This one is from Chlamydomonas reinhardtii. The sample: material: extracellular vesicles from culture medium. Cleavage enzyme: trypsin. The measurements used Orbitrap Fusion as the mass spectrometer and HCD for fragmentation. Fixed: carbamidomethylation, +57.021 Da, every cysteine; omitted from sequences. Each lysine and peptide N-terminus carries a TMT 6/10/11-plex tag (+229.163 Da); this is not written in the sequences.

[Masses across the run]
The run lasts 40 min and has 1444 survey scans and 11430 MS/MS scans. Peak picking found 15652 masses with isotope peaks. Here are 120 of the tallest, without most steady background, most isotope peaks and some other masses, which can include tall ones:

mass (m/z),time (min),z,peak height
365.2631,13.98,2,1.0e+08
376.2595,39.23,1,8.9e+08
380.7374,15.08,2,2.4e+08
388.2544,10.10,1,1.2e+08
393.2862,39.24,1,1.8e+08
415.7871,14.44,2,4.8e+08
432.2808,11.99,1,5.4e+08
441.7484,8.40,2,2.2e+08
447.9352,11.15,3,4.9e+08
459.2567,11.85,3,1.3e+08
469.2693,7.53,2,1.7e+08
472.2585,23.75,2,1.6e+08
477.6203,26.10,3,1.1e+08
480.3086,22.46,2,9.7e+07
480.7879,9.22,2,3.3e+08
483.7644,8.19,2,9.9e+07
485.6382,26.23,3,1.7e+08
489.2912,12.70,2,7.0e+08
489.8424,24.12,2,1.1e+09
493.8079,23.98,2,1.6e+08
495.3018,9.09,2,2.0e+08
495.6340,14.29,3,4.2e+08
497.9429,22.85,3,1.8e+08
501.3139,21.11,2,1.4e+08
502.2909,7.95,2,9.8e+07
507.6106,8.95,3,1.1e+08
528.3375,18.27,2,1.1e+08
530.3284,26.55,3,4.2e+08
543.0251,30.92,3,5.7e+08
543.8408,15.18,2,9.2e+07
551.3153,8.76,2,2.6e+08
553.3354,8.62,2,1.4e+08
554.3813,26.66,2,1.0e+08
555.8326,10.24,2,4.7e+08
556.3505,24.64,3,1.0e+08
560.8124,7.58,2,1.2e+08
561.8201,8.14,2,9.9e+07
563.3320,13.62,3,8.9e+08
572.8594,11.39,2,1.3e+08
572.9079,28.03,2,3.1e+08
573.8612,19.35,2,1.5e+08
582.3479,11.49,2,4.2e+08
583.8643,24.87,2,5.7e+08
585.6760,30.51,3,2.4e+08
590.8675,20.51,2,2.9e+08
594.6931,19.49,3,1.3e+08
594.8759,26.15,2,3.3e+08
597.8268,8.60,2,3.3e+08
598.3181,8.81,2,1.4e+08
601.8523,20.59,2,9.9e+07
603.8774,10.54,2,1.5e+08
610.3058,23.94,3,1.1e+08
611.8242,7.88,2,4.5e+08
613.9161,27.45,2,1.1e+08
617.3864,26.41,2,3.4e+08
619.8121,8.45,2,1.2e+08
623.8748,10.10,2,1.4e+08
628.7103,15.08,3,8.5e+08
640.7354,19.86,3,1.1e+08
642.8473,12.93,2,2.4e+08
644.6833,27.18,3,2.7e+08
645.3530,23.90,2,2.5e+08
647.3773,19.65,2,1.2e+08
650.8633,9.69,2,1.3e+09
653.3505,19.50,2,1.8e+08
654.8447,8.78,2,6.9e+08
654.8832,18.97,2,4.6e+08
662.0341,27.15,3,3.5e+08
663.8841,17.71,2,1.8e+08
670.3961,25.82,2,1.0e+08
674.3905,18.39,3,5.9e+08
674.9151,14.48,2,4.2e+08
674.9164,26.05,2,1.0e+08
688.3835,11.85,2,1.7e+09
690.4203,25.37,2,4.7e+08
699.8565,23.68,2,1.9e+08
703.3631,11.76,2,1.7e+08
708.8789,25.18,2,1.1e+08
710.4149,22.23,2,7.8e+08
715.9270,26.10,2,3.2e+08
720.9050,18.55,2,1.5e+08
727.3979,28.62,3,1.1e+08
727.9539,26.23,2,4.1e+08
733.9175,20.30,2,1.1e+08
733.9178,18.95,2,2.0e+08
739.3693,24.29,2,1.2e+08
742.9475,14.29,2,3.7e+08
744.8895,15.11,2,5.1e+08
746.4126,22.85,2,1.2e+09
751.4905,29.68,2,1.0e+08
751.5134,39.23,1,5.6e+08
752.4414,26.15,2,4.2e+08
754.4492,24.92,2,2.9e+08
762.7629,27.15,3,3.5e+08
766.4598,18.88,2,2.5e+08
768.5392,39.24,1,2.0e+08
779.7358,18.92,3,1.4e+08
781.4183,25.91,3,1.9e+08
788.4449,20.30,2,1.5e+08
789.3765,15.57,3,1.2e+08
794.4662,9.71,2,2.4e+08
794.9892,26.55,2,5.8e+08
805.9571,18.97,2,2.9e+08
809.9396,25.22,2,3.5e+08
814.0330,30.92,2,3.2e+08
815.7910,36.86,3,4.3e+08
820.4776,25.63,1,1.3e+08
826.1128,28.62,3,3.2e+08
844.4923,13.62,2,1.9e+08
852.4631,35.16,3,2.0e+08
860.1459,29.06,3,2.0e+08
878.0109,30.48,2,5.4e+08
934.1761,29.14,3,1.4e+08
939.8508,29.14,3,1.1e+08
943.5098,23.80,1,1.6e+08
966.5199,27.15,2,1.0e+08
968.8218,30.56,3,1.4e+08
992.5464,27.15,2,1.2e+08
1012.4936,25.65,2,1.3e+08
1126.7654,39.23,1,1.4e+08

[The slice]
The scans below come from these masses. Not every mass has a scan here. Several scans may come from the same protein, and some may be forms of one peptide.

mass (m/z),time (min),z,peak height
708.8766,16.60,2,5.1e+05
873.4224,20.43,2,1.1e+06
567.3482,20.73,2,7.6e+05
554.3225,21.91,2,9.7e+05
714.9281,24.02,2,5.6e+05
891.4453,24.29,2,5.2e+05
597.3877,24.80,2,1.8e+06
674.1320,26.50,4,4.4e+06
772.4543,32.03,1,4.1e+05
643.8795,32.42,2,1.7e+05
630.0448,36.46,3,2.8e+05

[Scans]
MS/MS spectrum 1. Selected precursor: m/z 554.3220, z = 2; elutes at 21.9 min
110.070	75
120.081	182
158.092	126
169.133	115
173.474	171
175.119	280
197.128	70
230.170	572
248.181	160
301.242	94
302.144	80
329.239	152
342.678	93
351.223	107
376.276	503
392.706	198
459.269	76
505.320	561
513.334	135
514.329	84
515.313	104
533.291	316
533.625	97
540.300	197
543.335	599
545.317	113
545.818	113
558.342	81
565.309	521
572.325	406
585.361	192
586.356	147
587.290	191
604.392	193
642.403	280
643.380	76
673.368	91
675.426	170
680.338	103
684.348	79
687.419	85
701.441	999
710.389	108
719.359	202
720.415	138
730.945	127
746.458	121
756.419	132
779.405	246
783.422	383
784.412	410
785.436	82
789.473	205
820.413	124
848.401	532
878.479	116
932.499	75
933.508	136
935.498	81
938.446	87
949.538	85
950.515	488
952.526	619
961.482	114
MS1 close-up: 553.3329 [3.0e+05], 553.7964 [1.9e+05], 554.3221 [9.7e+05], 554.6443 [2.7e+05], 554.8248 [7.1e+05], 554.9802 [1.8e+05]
Call: VVDVFSGR (very strong)
Peak labels:
110.070	75	?
120.081	182	F immonium
158.092	126	y1-NH3
169.133	115	?
173.474	171	?
175.119	280	y1
197.128	70	?
230.170	572	tag ion
248.181	160	?
301.242	94	a1
302.144	80	y3-NH3
329.239	152	b1
342.678	93	?
351.223	107	?
376.276	503	?
392.706	198	?
459.269	76	?
505.320	561	?
513.334	135	?
514.329	84	?
515.313	104	?
533.291	316	?
533.625	97	?
540.300	197	?
543.335	599	b3
545.317	113	precursor-H2O++
545.818	113	precursor-H2O++ 13C
558.342	81	?
565.309	521	y5
572.325	406	?
585.361	192	?
586.356	147	?
587.290	191	?
604.392	193	?
642.403	280	b4
643.380	76	?
673.368	91	?
675.426	170	?
680.338	103	y6
684.348	79	?
687.419	85	?
701.441	999	?
710.389	108	?
719.359	202	?
720.415	138	?
730.945	127	?
746.458	121	?
756.419	132	?
779.405	246	y7
783.422	383	?
784.412	410	?
785.436	82	?
789.473	205	b5
820.413	124	?
848.401	532	?
878.479	116	?
932.499	75	?
933.508	136	?
935.498	81	?
938.446	87	?
949.538	85	?
950.515	488	?
952.526	619	?
961.482	114	?

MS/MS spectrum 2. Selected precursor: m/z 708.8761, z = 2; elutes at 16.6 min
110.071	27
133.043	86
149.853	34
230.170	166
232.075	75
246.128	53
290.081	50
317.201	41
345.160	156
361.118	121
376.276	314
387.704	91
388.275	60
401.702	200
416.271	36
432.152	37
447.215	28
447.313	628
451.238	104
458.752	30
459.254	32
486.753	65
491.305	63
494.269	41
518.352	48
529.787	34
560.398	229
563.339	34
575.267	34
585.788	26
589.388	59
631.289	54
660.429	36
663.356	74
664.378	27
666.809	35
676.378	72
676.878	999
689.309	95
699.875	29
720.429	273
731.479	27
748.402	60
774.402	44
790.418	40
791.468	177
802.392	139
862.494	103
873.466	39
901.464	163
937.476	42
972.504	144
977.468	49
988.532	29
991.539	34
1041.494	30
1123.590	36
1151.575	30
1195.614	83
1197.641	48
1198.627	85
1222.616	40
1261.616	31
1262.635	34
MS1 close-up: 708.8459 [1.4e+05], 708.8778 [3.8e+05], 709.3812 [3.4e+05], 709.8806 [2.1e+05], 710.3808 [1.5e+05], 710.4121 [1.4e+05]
Call: SVFTM(ox)DDK (strong)
Peak labels:
110.071	27	?
133.043	86	?
149.853	34	?
230.170	166	tag ion
232.075	75	?
246.128	53	?
290.081	50	?
317.201	41	b1
345.160	156	?
361.118	121	?
376.276	314	y1
387.704	91	?
388.275	60	a2
401.702	200	?
416.271	36	b2
432.152	37	?
447.215	28	?
447.313	628	?
451.238	104	?
458.752	30	?
459.254	32	?
486.753	65	?
491.305	63	y2
494.269	41	?
518.352	48	?
529.787	34	?
560.398	229	?
563.339	34	b3
575.267	34	?
585.788	26	?
589.388	59	?
631.289	54	?
660.429	36	?
663.356	74	?
664.378	27	b4
666.809	35	?
676.378	72	?
676.878	999	precursor-CH4SO++
689.309	95	?
699.875	29	precursor-H2O++
720.429	273	?
731.479	27	?
748.402	60	?
774.402	44	?
790.418	40	y5-CH4SO
791.468	177	?
802.392	139	?
862.494	103	?
873.466	39	?
901.464	163	?
937.476	42	?
972.504	144	?
977.468	49	?
988.532	29	?
991.539	34	?
1041.494	30	b7
1123.590	36	?
1151.575	30	?
1195.614	83	?
1197.641	48	?
1198.627	85	?
1222.616	40	?
1261.616	31	?
1262.635	34	?

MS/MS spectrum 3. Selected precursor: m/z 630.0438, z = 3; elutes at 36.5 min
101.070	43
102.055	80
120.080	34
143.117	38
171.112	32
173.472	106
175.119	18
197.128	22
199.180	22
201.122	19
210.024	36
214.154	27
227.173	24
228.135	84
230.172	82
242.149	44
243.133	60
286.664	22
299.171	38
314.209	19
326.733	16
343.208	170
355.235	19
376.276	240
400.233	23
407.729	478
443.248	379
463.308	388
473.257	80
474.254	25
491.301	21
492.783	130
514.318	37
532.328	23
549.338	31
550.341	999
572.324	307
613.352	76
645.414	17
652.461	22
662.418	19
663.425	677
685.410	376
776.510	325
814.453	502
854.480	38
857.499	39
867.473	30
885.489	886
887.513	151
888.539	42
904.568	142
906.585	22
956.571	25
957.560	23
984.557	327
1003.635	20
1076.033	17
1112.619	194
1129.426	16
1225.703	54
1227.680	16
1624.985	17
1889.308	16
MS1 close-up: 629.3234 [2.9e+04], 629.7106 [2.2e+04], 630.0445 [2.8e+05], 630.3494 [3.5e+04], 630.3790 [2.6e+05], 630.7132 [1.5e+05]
Call: AGDVLEAVQLISSK (very strong)
Peak labels:
101.070	43	Q immonium
102.055	80	E immonium
120.080	34	?
143.117	38	internal AV-CO
171.112	32	internal AV
173.472	106	?
175.119	18	?
197.128	22	?
199.180	22	?
201.122	19	internal IS
210.024	36	?
214.154	27	internal QL-CO
227.173	24	?
228.135	84	internal VQ
230.172	82	tag ion
242.149	44	internal QL
243.133	60	internal LE
286.664	22	?
299.171	38	internal AVQ
314.209	19	internal LIS
326.733	16	?
343.208	170	?
355.235	19	internal QLI
376.276	240	y1
400.233	23	?
407.729	478	?
443.248	379	?
463.308	388	y2
473.257	80	b3
474.254	25	?
491.301	21	?
492.783	130	?
514.318	37	?
532.328	23	y3-H2O
549.338	31	?
550.341	999	y3
572.324	307	b4
613.352	76	?
645.414	17	y4-H2O
652.461	22	?
662.418	19	?
663.425	677	y4
685.410	376	b5
776.510	325	y5
814.453	502	b6
854.480	38	?
857.499	39	a7
867.473	30	b7-H2O
885.489	886	b7
887.513	151	?
888.539	42	?
904.568	142	y6
906.585	22	?
956.571	25	?
957.560	23	?
984.557	327	b8
1003.635	20	y7
1076.033	17	?
1112.619	194	b9
1129.426	16	?
1225.703	54	b10
1227.680	16	?
1624.985	17	?
1889.308	16	?

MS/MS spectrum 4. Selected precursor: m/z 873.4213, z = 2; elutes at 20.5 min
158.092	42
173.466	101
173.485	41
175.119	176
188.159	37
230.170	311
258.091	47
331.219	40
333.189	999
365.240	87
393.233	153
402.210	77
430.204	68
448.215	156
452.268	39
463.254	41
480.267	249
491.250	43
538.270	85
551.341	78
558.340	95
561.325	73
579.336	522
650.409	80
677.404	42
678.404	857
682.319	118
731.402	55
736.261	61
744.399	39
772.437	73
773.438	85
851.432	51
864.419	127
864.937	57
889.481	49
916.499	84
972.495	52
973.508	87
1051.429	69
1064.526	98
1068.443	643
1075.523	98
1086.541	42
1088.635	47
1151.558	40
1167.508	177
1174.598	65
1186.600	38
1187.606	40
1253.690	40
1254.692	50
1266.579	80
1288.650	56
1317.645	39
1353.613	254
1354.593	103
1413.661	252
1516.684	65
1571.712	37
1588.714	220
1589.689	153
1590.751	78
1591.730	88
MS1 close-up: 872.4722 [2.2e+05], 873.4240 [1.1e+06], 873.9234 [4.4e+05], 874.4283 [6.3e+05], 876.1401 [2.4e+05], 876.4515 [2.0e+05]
Call: YSVVPCESFN(deam)GTR (very strong)
Peak labels:
158.092	42	y1-NH3
173.466	101	?
173.485	41	?
175.119	176	y1
188.159	37	?
230.170	311	tag ion
258.091	47	internal PC
331.219	40	?
333.189	999	y3
365.240	87	a1
393.233	153	b1
402.210	77	?
430.204	68	y4-H2O
448.215	156	y4
452.268	39	a2
463.254	41	?
480.267	249	b2
491.250	43	?
538.270	85	?
551.341	78	a3
558.340	95	?
561.325	73	b3-H2O
579.336	522	b3
650.409	80	a4
677.404	42	?
678.404	857	b4
682.319	118	y6
731.402	55	?
736.261	61	internal PCESFN(deam)
744.399	39	?
772.437	73	?
773.438	85	?
851.432	51	?
864.419	127	precursor-H2O++
864.937	57	?
889.481	49	?
916.499	84	?
972.495	52	?
973.508	87	?
1051.429	69	?
1064.526	98	b7
1068.443	643	y9
1075.523	98	?
1086.541	42	?
1088.635	47	?
1151.558	40	b8
1167.508	177	y10
1174.598	65	?
1186.600	38	?
1187.606	40	?
1253.690	40	?
1254.692	50	?
1266.579	80	y11
1288.650	56	?
1317.645	39	?
1353.613	254	y12
1354.593	103	?
1413.661	252	b10
1516.684	65	?
1571.712	37	b12
1588.714	220	?
1589.689	153	?
1590.751	78	?
1591.730	88	?

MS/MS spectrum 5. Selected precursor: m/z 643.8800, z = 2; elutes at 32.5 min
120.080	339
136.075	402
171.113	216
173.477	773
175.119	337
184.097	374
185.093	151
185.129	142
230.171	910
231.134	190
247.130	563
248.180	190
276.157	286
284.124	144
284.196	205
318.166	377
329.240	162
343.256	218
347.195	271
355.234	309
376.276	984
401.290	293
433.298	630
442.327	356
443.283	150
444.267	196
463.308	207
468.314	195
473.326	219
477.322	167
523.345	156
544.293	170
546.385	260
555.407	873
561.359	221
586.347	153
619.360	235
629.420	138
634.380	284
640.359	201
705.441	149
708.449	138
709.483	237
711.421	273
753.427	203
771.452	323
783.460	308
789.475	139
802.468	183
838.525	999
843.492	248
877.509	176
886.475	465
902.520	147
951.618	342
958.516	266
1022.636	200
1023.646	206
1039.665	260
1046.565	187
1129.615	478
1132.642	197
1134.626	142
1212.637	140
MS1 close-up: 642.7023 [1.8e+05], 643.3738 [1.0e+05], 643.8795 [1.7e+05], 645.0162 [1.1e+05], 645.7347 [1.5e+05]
Call: VDVLDDIIR (weak)
Peak labels:
120.080	339	?
136.075	402	?
171.113	216	?
173.477	773	?
175.119	337	y1
184.097	374	?
185.093	151	?
185.129	142	?
230.171	910	tag ion
231.134	190	?
247.130	563	?
248.180	190	?
276.157	286	?
284.124	144	?
284.196	205	?
318.166	377	?
329.240	162	b1
343.256	218	?
347.195	271	?
355.234	309	?
376.276	984	?
401.290	293	y3
433.298	630	?
442.327	356	?
443.283	150	?
444.267	196	b2
463.308	207	?
468.314	195	?
473.326	219	?
477.322	167	?
523.345	156	?
544.293	170	?
546.385	260	?
555.407	873	?
561.359	221	?
586.347	153	?
619.360	235	?
629.420	138	?
634.380	284	?
640.359	201	?
705.441	149	?
708.449	138	?
709.483	237	?
711.421	273	?
753.427	203	b5-H2O
771.452	323	b5
783.460	308	?
789.475	139	?
802.468	183	?
838.525	999	?
843.492	248	y7
877.509	176	?
886.475	465	b6
902.520	147	?
951.618	342	?
958.516	266	y8
1022.636	200	?
1023.646	206	?
1039.665	260	?
1046.565	187	?
1129.615	478	?
1132.642	197	?
1134.626	142	?
1212.637	140	?

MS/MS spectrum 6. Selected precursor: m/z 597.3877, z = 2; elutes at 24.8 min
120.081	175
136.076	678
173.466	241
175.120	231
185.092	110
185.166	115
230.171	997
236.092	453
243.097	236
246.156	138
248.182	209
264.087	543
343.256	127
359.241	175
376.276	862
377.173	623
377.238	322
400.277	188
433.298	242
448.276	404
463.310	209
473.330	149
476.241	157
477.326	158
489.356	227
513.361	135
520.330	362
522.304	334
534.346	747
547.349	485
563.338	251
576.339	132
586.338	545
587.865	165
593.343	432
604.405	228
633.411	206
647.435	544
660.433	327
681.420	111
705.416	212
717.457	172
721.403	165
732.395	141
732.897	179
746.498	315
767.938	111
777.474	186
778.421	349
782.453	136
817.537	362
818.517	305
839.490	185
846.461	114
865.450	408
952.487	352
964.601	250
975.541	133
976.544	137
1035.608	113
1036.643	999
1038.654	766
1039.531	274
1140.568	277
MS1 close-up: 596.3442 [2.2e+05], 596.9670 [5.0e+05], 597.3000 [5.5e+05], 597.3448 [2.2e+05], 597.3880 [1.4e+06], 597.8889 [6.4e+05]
Call: FAVLGTK (very strong)
Peak labels:
120.081	175	F immonium
136.076	678	?
173.466	241	?
175.120	231	?
185.092	110	?
185.166	115	?
230.171	997	tag ion
236.092	453	?
243.097	236	?
246.156	138	?
248.182	209	?
264.087	543	?
343.256	127	?
359.241	175	?
376.276	862	y1
377.173	623	?
377.238	322	b1
400.277	188	?
433.298	242	?
448.276	404	b2
463.310	209	?
473.330	149	?
476.241	157	?
477.326	158	y2
489.356	227	?
513.361	135	?
520.330	362	?
522.304	334	?
534.346	747	y3
547.349	485	b3
563.338	251	?
576.339	132	?
586.338	545	?
587.865	165	?
593.343	432	?
604.405	228	?
633.411	206	?
647.435	544	y4
660.433	327	b4
681.420	111	?
705.416	212	?
717.457	172	b5
721.403	165	?
732.395	141	?
732.897	179	?
746.498	315	y5
767.938	111	?
777.474	186	?
778.421	349	?
782.453	136	?
817.537	362	y6
818.517	305	?
839.490	185	?
846.461	114	?
865.450	408	?
952.487	352	?
964.601	250	?
975.541	133	?
976.544	137	?
1035.608	113	?
1036.643	999	?
1038.654	766	?
1039.531	274	?
1140.568	277	?

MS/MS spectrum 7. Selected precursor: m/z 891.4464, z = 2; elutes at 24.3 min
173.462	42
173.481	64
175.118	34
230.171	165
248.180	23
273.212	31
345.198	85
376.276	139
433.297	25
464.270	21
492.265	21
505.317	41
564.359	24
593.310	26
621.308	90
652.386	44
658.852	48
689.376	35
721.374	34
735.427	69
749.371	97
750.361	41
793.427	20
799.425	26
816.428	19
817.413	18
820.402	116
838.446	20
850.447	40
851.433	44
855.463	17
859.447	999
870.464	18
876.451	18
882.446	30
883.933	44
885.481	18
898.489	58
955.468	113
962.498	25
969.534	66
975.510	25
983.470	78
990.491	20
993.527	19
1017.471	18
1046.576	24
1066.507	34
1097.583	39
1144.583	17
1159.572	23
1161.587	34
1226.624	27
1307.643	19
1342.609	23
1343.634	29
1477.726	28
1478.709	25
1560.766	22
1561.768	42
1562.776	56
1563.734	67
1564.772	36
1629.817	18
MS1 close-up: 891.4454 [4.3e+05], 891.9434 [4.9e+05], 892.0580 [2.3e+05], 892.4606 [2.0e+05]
Call: DFEQAYM(ox)FEK (very strong)
Peak labels:
173.462	42	?
173.481	64	?
175.118	34	?
230.171	165	tag ion
248.180	23	?
273.212	31	?
345.198	85	b1
376.276	139	y1
433.297	25	?
464.270	21	a2
492.265	21	b2
505.317	41	y2
564.359	24	?
593.310	26	a3
621.308	90	b3
652.386	44	y3
658.852	48	?
689.376	35	?
721.374	34	a4
735.427	69	y4-CH4SO
749.371	97	b4
750.361	41	?
793.427	20	?
799.425	26	y4
816.428	19	?
817.413	18	?
820.402	116	b5
838.446	20	?
850.447	40	?
851.433	44	?
855.463	17	?
859.447	999	precursor-CH4SO++
870.464	18	?
876.451	18	?
882.446	30	precursor-H2O++
883.933	44	?
885.481	18	?
898.489	58	y5-CH4SO
955.468	113	a6
962.498	25	y5
969.534	66	?
975.510	25	?
983.470	78	b6
990.491	20	?
993.527	19	?
1017.471	18	?
1046.576	24	?
1066.507	34	b7-CH4SO
1097.583	39	y7-CH4SO
1144.583	17	?
1159.572	23	?
1161.587	34	y7
1226.624	27	y8-CH4SO
1307.643	19	?
1342.609	23	b9-CH4SO
1343.634	29	?
1477.726	28	?
1478.709	25	?
1560.766	22	?
1561.768	42	?
1562.776	56	?
1563.734	67	?
1564.772	36	?
1629.817	18	?

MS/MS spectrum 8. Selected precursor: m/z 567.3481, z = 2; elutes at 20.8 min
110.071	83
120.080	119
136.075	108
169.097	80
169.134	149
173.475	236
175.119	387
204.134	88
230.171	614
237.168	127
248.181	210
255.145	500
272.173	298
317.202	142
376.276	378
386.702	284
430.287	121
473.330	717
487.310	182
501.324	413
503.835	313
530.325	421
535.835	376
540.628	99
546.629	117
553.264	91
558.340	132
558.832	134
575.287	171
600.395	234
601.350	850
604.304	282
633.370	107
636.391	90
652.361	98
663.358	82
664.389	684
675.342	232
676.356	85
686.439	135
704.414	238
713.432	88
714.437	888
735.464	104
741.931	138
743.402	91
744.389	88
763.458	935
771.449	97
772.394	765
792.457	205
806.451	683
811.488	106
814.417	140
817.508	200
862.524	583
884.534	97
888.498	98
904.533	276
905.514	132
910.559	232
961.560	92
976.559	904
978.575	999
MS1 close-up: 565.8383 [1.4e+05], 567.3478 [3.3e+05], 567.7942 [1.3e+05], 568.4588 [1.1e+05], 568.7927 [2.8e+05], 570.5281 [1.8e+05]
Call: SLAYVVPR (very strong)
Peak labels:
110.071	83	?
120.080	119	?
136.075	108	Y immonium
169.097	80	?
169.134	149	?
173.475	236	?
175.119	387	y1
204.134	88	?
230.171	614	tag ion
237.168	127	?
248.181	210	?
255.145	500	y2-NH3
272.173	298	y2
317.202	142	b1
376.276	378	?
386.702	284	?
430.287	121	b2
473.330	717	a3
487.310	182	?
501.324	413	b3
503.835	313	?
530.325	421	?
535.835	376	?
540.628	99	?
546.629	117	?
553.264	91	?
558.340	132	precursor-H2O++
558.832	134	precursor-NH3++
575.287	171	?
600.395	234	?
601.350	850	?
604.304	282	?
633.370	107	y5
636.391	90	a4
652.361	98	?
663.358	82	?
664.389	684	b4
675.342	232	?
676.356	85	?
686.439	135	?
704.414	238	y6
713.432	88	?
714.437	888	?
735.464	104	a5
741.931	138	?
743.402	91	?
744.389	88	?
763.458	935	b5
771.449	97	?
772.394	765	?
792.457	205	?
806.451	683	?
811.488	106	?
814.417	140	?
817.508	200	?
862.524	583	b6
884.534	97	?
888.498	98	?
904.533	276	?
905.514	132	?
910.559	232	?
961.560	92	?
976.559	904	?
978.575	999	?

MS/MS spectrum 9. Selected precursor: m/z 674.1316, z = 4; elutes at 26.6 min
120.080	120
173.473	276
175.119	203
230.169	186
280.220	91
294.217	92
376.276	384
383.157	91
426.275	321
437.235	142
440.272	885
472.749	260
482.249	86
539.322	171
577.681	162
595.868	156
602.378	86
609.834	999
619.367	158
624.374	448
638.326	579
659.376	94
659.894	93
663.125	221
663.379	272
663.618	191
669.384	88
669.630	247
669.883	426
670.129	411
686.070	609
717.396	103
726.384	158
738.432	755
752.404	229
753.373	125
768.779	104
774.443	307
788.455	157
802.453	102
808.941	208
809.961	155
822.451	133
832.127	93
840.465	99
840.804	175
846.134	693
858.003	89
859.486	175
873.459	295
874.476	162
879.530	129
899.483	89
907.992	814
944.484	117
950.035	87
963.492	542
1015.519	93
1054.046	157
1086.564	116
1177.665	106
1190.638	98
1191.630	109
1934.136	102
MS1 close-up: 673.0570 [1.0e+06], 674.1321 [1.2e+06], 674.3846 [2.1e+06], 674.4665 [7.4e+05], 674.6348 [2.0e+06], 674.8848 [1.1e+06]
Call: KYEPTIGVEVRPLDFTTNR (very strong)
Peak labels:
120.080	120	F immonium
173.473	276	?
175.119	203	y1
230.169	186	tag ion
280.220	91	?
294.217	92	b1++
376.276	384	?
383.157	91	?
426.275	321	?
437.235	142	?
440.272	885	b3++
472.749	260	?
482.249	86	y8++
539.322	171	b5++
577.681	162	b11+++
595.868	156	b6++
602.378	86	?
609.834	999	y10++
619.367	158	?
624.374	448	b7++
638.326	579	y5
659.376	94	?
659.894	93	?
663.125	221	?
663.379	272	?
663.618	191	?
669.384	88	?
669.630	247	precursor-H2O++++
669.883	426	precursor-NH3++++
670.129	411	precursor-NH3++++ 13C
686.070	609	b14+++
717.396	103	?
726.384	158	?
738.432	755	b9++
752.404	229	y13++
753.373	125	?
768.779	104	b16+++
774.443	307	?
788.455	157	?
802.453	102	b17+++
808.941	208	y14++
809.961	155	?
822.451	133	?
832.127	93	?
840.465	99	b18+++
840.804	175	b18+++ 13C
846.134	693	?
858.003	89	?
859.486	175	?
873.459	295	?
874.476	162	?
879.530	129	b3
899.483	89	y16-NH3++
907.992	814	y16++
944.484	117	?
950.035	87	?
963.492	542	y8
1015.519	93	?
1054.046	157	y18++
1086.564	116	?
1177.665	106	?
1190.638	98	?
1191.630	109	?
1934.136	102	?

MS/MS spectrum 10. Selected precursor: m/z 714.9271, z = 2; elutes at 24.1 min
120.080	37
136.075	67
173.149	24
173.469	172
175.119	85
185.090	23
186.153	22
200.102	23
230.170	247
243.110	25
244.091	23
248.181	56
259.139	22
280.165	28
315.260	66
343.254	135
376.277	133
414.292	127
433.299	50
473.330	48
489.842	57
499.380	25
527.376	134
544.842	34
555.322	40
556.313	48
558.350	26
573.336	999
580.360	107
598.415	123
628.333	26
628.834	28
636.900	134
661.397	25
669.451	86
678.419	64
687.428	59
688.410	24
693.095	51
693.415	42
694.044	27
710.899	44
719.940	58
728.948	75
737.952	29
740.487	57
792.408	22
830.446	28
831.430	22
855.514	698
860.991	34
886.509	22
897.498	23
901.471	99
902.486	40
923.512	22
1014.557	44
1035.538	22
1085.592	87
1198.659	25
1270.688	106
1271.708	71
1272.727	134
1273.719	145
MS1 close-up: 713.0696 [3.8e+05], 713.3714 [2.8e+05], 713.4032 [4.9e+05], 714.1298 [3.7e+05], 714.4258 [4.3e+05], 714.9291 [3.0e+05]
Call: LALAAADPSLTR at M+1 (very strong)
Peak labels:
120.080	37	?
136.075	67	?
173.149	24	?
173.469	172	?
175.119	85	y1
185.090	23	internal PS
186.153	22	?
200.102	23	?
230.170	247	tag ion
243.110	25	?
244.091	23	?
248.181	56	?
259.139	22	y2-NH3
280.165	28	?
315.260	66	a1
343.254	135	b1
376.277	133	?
414.292	127	b2
433.299	50	?
473.330	48	?
489.842	57	?
499.380	25	a3
527.376	134	b3
544.842	34	?
555.322	40	y5-H2O
556.313	48	y5-NH3
558.350	26	?
573.336	999	y5
580.360	107	?
598.415	123	b4
628.333	26	?
628.834	28	?
636.900	134	?
661.397	25	?
669.451	86	b5
678.419	64	?
687.428	59	?
688.410	24	?
693.095	51	?
693.415	42	?
694.044	27	?
710.899	44	?
719.940	58	?
728.948	75	?
737.952	29	?
740.487	57	b6
792.408	22	?
830.446	28	y8
831.430	22	?
855.514	698	b7
860.991	34	?
886.509	22	?
897.498	23	?
901.471	99	y9
902.486	40	?
923.512	22	?
1014.557	44	y10
1035.538	22	?
1085.592	87	y11
1198.659	25	?
1270.688	106	?
1271.708	71	?
1272.727	134	?
1273.719	145	?

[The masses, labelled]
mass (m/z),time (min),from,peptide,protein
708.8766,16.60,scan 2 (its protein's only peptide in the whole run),SVFTM(ox)DDK,valine--tRNA ligase (A0A2K3D577) (rests on one peptide)
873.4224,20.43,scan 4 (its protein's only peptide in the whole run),YSVVPCESFN(deam)GTR,Protease Do-like PDZ domain-containing protein (A8HNV3) (rests on one peptide)
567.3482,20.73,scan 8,SLAYVVPR,Nephrocystin 3-like N-terminal domain-containing protein (A0A2K3CZ61)
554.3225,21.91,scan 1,VVDVFSGR,Nephrocystin 3-like N-terminal domain-containing protein (A0A2K3CZ61)
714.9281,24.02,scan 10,LALAAADPSLTR at M+1,Nephrocystin 3-like N-terminal domain-containing protein (A0A2K3CZ61)
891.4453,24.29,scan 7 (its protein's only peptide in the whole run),DFEQAYM(ox)FEK,folate gamma-glutamyl hydrolase (A8HVE0) (rests on one peptide)
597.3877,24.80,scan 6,FAVLGTK,Small-subunit processome Utp12 domain-containing protein (A0A2K3DAC8)
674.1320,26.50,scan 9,KYEPTIGVEVRPLDFTTNR,GTP-binding nuclear protein (A8IRX5)
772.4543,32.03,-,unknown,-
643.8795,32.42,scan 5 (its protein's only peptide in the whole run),VDVLDDIIR (uncertain),"Cytochrome P450 (A0A2K3DRX5), if the peptide is right (rests on one peptide)"
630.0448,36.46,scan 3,AGDVLEAVQLISSK,Small-subunit processome Utp12 domain-containing protein (A0A2K3DAC8)

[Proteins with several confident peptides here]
- Scans 1, 8 and 10: 3 peptides of Nephrocystin 3-like N-terminal domain-containing protein (CHLRE_13g563700v5, A0A2K3CZ61). These scans cover residues 696-703, 730-741 and 1836-1843 of its 2328 residues.
- Scans 3 and 6: 2 peptides of Small-subunit processome Utp12 domain-containing protein (CHLRE_10g438700v5, A0A2K3DAC8). These scans cover residues 362-375 and 485-491 of its 963 residues.